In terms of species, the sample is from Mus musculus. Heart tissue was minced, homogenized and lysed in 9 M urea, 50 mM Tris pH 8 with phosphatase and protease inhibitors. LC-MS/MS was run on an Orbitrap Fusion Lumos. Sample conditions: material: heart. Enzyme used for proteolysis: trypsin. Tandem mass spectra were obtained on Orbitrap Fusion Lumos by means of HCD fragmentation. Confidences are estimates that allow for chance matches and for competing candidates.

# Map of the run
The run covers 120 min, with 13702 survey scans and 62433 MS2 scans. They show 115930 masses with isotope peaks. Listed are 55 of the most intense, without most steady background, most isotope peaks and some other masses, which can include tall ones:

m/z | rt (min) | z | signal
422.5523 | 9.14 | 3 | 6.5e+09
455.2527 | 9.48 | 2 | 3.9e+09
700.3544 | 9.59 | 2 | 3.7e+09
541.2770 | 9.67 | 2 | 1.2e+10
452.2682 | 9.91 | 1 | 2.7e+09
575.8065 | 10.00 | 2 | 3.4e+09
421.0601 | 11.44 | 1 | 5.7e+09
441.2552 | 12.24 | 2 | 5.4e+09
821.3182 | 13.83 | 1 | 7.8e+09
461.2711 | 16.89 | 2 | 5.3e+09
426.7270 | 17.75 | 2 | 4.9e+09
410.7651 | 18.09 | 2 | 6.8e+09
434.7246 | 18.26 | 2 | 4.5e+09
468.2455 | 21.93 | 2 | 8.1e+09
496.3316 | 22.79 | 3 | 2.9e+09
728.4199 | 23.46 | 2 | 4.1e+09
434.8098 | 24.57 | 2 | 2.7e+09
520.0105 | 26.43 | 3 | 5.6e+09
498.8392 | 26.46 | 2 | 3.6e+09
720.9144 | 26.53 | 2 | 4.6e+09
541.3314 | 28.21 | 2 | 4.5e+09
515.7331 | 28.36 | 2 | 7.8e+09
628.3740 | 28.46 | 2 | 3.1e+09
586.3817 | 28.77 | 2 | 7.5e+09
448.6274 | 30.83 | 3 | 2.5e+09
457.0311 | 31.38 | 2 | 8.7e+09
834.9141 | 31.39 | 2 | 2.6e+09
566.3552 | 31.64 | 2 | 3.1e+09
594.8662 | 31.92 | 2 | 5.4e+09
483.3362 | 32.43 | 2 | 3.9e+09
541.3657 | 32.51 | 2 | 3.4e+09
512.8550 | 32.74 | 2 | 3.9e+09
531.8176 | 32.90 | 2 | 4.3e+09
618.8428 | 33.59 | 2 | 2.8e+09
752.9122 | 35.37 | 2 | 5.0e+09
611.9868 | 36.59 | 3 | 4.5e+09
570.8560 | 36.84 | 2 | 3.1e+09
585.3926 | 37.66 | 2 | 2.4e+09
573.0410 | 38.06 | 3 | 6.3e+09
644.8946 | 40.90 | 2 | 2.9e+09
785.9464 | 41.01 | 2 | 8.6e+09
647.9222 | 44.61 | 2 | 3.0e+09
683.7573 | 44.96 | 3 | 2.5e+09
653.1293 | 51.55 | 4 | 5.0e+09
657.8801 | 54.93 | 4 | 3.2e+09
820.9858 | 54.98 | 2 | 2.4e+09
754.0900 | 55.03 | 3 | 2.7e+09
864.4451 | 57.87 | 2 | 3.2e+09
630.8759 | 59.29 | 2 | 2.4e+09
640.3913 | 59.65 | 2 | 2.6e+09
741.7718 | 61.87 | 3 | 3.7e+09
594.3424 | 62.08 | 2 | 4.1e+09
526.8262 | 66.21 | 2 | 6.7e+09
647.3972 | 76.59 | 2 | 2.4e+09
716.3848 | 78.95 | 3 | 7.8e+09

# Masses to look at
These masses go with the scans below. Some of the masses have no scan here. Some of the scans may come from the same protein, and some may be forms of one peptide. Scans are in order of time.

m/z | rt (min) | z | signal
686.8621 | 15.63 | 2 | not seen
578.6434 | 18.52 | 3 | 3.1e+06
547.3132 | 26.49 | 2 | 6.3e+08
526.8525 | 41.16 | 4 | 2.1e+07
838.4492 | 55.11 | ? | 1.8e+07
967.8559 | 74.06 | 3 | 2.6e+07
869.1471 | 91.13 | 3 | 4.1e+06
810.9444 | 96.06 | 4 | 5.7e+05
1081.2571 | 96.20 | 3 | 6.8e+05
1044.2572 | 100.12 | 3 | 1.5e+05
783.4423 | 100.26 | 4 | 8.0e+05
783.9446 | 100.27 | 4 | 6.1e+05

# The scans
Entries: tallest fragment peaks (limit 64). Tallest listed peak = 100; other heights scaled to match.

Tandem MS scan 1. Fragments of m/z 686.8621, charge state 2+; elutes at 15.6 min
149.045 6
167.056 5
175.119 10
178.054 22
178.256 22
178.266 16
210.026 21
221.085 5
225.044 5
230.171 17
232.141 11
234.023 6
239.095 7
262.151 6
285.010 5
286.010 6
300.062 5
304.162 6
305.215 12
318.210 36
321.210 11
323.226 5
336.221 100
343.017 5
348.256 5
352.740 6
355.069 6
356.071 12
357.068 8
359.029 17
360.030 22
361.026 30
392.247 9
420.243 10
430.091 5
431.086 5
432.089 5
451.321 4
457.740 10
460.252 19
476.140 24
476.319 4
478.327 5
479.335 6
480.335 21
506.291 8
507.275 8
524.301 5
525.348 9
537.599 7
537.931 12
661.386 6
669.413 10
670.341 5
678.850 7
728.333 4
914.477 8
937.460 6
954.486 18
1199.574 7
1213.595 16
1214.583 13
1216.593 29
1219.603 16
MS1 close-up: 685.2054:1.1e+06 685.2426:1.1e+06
Top hit: [TMTpro]-DQIHDVEGR
Confidence: fairly confident
Assignments:
  175.119 y1
  232.141 y2
  305.215 tag ion
  392.247 a1
  420.243 b1
  460.252 y4
  661.386 b3

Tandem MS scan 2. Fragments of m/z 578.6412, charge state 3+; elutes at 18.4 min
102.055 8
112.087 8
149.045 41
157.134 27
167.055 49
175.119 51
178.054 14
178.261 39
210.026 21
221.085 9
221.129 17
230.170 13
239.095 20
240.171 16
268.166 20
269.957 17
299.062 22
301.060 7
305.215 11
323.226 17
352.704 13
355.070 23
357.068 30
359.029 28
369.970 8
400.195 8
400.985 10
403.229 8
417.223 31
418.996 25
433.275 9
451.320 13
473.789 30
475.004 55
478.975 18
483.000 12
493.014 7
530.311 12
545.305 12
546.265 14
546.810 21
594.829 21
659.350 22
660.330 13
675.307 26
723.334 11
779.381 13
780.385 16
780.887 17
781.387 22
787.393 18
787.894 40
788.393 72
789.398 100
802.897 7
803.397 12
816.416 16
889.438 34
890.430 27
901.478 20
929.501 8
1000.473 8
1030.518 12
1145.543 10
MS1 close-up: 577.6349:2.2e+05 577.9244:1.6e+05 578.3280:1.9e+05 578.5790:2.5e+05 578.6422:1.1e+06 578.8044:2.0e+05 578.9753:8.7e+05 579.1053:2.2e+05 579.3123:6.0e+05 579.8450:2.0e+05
Top hit: [TMTpro]-QRDELIEENQR
Confidence: confident
Assignments:
  102.055 imm. E
  112.087 imm. R-17
  175.119 y1
  305.215 tag ion
  352.704 b3(2+)
  400.195 y3-17
  417.223 y3
  433.275 b1
  530.311 b6(2+)
  546.265 y4
  594.829 b7(2+)
  659.350 b8(2+)
  675.307 y5
  788.393 y6
  816.416 b4-17
  901.478 y7
  929.501 b5-17
  1030.518 y8
  1145.543 y9

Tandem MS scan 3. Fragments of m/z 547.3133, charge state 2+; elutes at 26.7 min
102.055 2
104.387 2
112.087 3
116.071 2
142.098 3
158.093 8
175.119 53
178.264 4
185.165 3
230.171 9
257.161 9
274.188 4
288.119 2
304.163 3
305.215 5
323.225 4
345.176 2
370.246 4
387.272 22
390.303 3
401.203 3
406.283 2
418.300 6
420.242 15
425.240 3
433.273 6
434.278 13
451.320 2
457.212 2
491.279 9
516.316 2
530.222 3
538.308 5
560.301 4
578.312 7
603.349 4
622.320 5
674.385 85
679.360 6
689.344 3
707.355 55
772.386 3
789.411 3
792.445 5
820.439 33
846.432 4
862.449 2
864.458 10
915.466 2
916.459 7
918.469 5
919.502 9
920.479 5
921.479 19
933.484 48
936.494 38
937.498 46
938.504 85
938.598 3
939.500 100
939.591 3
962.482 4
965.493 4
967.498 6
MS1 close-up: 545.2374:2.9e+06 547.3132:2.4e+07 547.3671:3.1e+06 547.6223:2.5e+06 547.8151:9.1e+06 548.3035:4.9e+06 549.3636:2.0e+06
Top hit: [TMTpro]-DASELVR
Confidence: confident
Assignments:
  102.055 imm. E
  112.087 imm. R-17
  158.093 y1-17
  175.119 y1
  257.161 y2-17
  274.188 y2
  288.119 internal ASE
  305.215 tag ion
  370.246 y3-17
  387.272 y3
  401.203 internal ASEL
  420.242 b1
  491.279 b2
  516.316 y4
  538.308 p-18(2+)
  560.301 b3-18
  578.312 b3
  603.349 y5
  674.385 y6
  679.360 a4
  689.344 b4-18
  707.355 b4
  792.445 a5
  820.439 b5
  919.502 b6

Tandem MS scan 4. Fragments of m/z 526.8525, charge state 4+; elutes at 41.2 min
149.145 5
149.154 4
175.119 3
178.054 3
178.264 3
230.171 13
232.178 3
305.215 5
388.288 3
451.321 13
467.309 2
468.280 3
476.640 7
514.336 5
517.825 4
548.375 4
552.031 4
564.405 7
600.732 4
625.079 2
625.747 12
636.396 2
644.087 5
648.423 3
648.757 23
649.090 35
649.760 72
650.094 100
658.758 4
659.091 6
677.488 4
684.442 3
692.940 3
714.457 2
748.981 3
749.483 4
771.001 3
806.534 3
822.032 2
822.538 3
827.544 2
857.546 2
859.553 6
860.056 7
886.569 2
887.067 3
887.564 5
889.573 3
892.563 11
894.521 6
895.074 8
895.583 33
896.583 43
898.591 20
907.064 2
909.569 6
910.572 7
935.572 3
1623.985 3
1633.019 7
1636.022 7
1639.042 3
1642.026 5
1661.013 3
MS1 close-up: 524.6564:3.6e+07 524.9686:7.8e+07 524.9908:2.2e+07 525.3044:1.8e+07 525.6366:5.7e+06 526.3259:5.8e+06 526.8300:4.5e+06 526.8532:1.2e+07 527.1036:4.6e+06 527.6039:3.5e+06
Top hit: [TMTpro]-K[TMTpro]K[TMTpro]EELLK[TMTpro]
Confidence: doubtful
Could also be: [TMTpro]-K[TMTpro]K[TMTpro]EEIIK[TMTpro] (doubtful); [TMTpro]-K[TMTpro]K[TMTpro]EEILK[TMTpro] (doubtful)
Assignments (first sequence):
  305.215 tag ion
  451.321 y1
  476.640 b4(3+)
  514.336 b5(3+)
  552.031 b6(3+)
  564.405 y2
  677.488 y3
  684.442 y6(2+)
  714.457 b4(2+)
  771.001 b5(2+)
  806.534 y4
  827.544 b6(2+)
  935.572 y5

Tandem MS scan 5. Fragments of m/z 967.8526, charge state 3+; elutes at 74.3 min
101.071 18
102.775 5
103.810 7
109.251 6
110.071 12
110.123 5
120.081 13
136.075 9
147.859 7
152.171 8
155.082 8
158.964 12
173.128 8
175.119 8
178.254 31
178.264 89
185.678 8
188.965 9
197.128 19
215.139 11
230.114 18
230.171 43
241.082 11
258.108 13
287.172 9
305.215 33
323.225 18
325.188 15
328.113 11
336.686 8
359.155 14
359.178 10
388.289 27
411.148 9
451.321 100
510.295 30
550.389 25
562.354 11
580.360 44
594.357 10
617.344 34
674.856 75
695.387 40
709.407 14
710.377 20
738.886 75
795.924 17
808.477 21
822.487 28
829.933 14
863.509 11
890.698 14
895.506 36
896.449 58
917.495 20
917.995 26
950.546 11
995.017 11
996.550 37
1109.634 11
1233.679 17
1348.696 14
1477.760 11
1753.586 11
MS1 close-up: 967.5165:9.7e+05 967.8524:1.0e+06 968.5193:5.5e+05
Top hit: [TMTpro]-RGSVVSEVDDAGISDLTSLDEK[TMTpro] as its M+1 isotope
Confidence: confident
Assignments:
  197.128 internal LT-18
  215.139 internal LT
  305.215 tag ion
  451.321 y1
  510.295 b7(2+)
  562.354 y2-18
  580.360 y2
  617.344 b9(2+)
  674.856 b10(2+)
  695.387 y3
  710.377 b11(2+)
  738.886 b12(2+)
  808.477 y4
  829.933 b14-18(2+)
  895.506 y5
  896.449 b15(2+)
  995.017 b17-17(2+)
  996.550 y6
  1109.634 y7
  1233.679 b9
  1348.696 b10

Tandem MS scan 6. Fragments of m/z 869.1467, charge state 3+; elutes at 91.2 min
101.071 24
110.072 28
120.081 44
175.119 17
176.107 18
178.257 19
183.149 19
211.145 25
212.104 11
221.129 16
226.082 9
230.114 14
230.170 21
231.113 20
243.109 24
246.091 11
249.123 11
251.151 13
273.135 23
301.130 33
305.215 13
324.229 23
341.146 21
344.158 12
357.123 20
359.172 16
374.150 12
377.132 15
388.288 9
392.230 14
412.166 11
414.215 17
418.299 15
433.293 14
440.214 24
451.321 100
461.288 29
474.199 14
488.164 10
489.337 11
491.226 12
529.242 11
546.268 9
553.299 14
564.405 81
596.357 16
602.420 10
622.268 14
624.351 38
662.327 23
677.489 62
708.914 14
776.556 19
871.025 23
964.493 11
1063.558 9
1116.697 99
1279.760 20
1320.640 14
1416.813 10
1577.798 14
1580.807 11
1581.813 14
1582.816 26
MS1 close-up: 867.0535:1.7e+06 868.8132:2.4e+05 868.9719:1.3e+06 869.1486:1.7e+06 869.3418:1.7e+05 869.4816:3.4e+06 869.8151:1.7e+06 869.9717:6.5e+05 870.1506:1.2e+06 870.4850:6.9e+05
Top hit: FTQNMMLPIIHYPNEVIIK[TMTpro]
Confidence: confident
Assignments:
  101.071 imm. Q
  110.072 imm. H
  120.081 imm. F
  183.149 internal LP-28
  211.145 internal LP
  212.104 internal PN
  221.129 a2
  230.114 internal TQ
  231.113 b2-18
  243.109 internal QN
  246.091 internal NM
  249.123 b2
  251.151 internal IH
  273.135 internal HY-28
  301.130 internal HY
  305.215 tag ion
  324.229 internal LPI
  341.146 internal PNE
  344.158 internal TQN
  359.172 b3-18
  374.150 internal QNM
  377.132 internal NMM
  414.215 internal IHY
  440.214 internal PNEV
  451.321 y1
  461.288 internal PIIH
  474.199 b4-17
  491.226 b4
  553.299 internal PNEVI
  564.405 y2
  622.268 b5
  624.351 internal PIIHY
  677.489 y3
  708.914 y9(2+)
  776.556 y4
  1116.697 y7
  1279.760 y8
  1416.813 y9

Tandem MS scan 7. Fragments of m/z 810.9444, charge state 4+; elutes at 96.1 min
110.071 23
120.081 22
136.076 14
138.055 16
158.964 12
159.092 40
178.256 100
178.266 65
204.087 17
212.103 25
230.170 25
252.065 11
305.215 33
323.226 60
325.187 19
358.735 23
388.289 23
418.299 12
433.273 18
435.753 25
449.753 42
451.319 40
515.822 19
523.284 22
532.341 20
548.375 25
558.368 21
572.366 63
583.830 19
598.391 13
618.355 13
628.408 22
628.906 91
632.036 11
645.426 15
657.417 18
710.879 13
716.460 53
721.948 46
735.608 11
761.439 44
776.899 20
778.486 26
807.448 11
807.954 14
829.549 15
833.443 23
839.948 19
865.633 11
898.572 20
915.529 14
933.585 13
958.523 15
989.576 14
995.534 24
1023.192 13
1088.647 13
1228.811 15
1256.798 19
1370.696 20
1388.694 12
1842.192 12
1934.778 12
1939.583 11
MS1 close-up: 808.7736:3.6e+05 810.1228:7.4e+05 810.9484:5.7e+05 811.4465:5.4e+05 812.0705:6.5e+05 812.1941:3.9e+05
Top hit: [TMTpro]-QVLALC[Carbamidomethyl]VYPNLLSSPDFPEDAK[TMTpro]R
Confidence: confident
Assignments:
  120.081 imm. F
  136.076 imm. Y
  305.215 tag ion
  433.273 b1
  532.341 b2
  583.830 y7(2+)
  645.426 b3
  716.460 b4
  776.899 y11(2+)
  829.549 b5
  833.443 y12(2+)
  989.576 b6
  995.534 y15(2+)
  1088.647 b7

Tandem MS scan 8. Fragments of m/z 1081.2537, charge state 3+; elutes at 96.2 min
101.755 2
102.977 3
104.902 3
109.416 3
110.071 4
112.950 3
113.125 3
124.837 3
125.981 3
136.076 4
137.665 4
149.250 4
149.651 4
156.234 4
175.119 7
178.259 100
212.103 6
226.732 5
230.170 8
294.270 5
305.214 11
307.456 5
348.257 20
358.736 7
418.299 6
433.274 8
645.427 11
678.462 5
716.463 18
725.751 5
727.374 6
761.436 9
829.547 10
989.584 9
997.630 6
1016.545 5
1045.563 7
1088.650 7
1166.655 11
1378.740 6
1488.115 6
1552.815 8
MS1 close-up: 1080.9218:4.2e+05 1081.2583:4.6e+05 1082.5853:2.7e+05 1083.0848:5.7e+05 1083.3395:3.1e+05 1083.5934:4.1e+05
Compared with scan 7, this peptide measures about 0.99 Da heavier. Shared peaks include scan 7's b1, b3, b4, b5, b6 and b7.
Top hit: [TMTpro]-QVLALC[Carbamidomethyl]VYPN[Deamidated]LLSSPDFPEDAK[TMTpro]R
Confidence: leaning
Could also be: [TMTpro]-QVLALC[Carbamidomethyl]VYPNLLSSPDFPEDAK[TMTpro]R as its M+1 isotope (doubtful)
Assignments (first sequence):
  136.076 imm. Y
  175.119 y1
  305.214 tag ion
  433.274 b1
  645.427 b3
  678.462 y3
  716.463 b4
  829.547 b5
  989.584 b6
  1088.650 b7
  1166.655 y7
  1378.740 y9
  1552.815 y11

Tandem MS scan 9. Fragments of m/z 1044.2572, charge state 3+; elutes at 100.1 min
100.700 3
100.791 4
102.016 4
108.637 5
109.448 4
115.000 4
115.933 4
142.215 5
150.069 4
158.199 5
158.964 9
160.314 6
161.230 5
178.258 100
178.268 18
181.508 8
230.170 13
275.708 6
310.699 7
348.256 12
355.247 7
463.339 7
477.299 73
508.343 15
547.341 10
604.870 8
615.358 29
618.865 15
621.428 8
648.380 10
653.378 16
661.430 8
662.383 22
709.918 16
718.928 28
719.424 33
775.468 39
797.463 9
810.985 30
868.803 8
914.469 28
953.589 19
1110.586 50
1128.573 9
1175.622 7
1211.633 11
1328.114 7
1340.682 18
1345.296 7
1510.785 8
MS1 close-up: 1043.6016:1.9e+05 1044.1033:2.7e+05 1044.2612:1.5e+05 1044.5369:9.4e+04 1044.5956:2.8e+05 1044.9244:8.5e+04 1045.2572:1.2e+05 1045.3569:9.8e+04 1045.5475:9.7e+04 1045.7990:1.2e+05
Top hit: [TMTpro]-K[TMTpro]TDPWSLLAAVETPVPSDLQAQR
Confidence: confident
Assignments:
  477.299 b3(2+)
  615.358 y5
  618.865 b5(2+)
  653.378 b6-18(2+)
  662.383 b6(2+)
  709.918 b7-18(2+)
  718.928 b7(2+)
  719.424 b7(2+) M+1
  775.468 b8(2+)
  810.985 b9(2+)
  914.469 y8
  953.589 b3
  1110.586 y10
  1211.633 y11
  1340.682 y12
  1510.785 y14

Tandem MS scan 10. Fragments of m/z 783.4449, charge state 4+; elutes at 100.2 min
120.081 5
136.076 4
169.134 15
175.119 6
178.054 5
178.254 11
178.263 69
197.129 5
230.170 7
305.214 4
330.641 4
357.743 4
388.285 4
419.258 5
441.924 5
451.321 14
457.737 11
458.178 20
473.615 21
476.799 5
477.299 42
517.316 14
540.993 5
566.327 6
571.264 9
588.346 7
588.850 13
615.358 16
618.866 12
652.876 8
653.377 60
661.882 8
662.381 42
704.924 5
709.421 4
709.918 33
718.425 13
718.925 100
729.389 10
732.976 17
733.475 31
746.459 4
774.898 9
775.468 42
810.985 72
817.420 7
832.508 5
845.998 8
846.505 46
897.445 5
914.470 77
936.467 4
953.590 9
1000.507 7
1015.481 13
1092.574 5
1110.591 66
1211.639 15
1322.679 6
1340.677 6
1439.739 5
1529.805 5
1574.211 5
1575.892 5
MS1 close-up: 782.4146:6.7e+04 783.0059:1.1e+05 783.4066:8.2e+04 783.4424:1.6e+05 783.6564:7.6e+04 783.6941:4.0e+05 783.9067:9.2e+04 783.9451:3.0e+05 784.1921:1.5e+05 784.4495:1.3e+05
The same neutral mass as scan 9, in a different charge state and at about the same time. Recurring here: scan 9's b7(2+), b8(2+), b9(2+), y5, y8, y10, y11 and y12.
Top hit: [TMTpro]-K[TMTpro]TDPWSLLAAVETPVPSDLQAQR
Confidence: confident
Assignments:
  169.134 internal PV-28
  175.119 y1
  197.129 internal PV
  305.214 tag ion
  457.737 y8(2+)
  477.299 b3(2+)
  517.316 b4-17(2+)
  615.358 y5
  618.866 b5(2+)
  653.377 b6-18(2+)
  662.381 b6(2+)
  709.918 b7-18(2+)
  718.925 b7(2+)
  775.468 b8(2+)
  810.985 b9(2+)
  817.420 y7
  846.505 b10(2+)
  897.445 y8-17
  914.470 y8
  953.590 b3
  1092.574 y10-18
  1110.591 y10
  1211.639 y11
  1322.679 y12-18
  1340.677 y12
  1439.739 y13

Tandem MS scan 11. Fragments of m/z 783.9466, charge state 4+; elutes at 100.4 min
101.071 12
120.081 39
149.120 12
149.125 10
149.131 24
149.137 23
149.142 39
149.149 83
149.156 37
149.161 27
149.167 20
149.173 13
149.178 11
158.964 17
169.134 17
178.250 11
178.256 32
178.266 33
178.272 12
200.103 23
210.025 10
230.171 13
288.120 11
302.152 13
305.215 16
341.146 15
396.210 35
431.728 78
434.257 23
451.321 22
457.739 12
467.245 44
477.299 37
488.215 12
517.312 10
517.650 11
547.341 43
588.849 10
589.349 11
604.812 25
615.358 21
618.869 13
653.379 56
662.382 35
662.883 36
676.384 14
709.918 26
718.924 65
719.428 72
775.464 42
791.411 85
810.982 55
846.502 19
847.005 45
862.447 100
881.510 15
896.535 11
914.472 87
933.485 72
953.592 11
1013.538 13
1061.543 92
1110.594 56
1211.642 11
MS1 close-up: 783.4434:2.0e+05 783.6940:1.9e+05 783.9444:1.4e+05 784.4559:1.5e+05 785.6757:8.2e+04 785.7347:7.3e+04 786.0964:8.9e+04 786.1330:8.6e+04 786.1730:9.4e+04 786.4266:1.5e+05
Top hit: [TMTpro]-K[TMTpro]TDPWSLLAAVETPVPSDLQAQR as its M+2 isotope
Confidence: confident
Assignments:
  101.071 imm. Q
  305.215 tag ion
  457.739 y8(2+)
  477.299 b3(2+)
  517.312 b4-17(2+)
  615.358 y5
  618.869 b5(2+)
  653.379 b6-18(2+)
  662.382 b6(2+)
  662.883 b6(2+) M+1
  709.918 b7-18(2+)
  718.924 b7(2+)
  719.428 b7(2+) M+1
  775.464 b8(2+)
  791.411 y15(2+)
  810.982 b9(2+)
  846.502 b10(2+)
  847.005 b10(2+) M+1
  914.472 y8
  953.592 b3
  1013.538 y9
  1110.594 y10
  1211.642 y11

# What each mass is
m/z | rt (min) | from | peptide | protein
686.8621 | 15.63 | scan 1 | [TMTpro]-DQIHDVEGR | Lrrfip2
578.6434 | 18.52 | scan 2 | [TMTpro]-QRDELIEENQR | Lrrfip2
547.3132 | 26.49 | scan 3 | [TMTpro]-DASELVR | Rtn4ip1
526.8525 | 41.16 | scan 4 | [TMTpro]-K[TMTpro]K[TMTpro]EELLK[TMTpro] (I or L uncertain) | Rpl19 (or a close relative)
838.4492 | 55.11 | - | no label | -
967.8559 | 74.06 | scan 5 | [TMTpro]-RGSVVSEVDDAGISDLTSLDEK[TMTpro] as its M+1 isotope | Lrrfip2
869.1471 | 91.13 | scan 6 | FTQNMMLPIIHYPNEVIIK[TMTpro] | Rtn4ip1
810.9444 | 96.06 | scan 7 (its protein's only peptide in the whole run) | [TMTpro]-QVLALC[Carbamidomethyl]VYPNLLSSPDFPEDAK[TMTpro]R | Gpt (rests on one peptide)
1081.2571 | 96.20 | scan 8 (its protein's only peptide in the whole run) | [TMTpro]-QVLALC[Carbamidomethyl]VYPN[Deamidated]LLSSPDFPEDAK[TMTpro]R (uncertain) | Gpt (rests on one peptide)
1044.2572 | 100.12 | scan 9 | [TMTpro]-K[TMTpro]TDPWSLLAAVETPVPSDLQAQR | Skic2
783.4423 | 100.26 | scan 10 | [TMTpro]-K[TMTpro]TDPWSLLAAVETPVPSDLQAQR | Skic2
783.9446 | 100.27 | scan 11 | [TMTpro]-K[TMTpro]TDPWSLLAAVETPVPSDLQAQR as its M+2 isotope | Skic2

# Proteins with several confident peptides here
- Scans 1, 2 and 5: 3 peptides of Leucine-rich repeat flightless-interacting protein 2 (Lrrfip2, A0A668KLE1). These scans cover residues 275-296, 353-361 and 452-462 of its 722 residues.
- Scans 3 and 6: 2 peptides of NAD(P)H oxidoreductase RTN4IP1, mitochondrial (Rtn4ip1, Q924D0). These scans cover residues 59-77 and 239-245 of its 396 residues.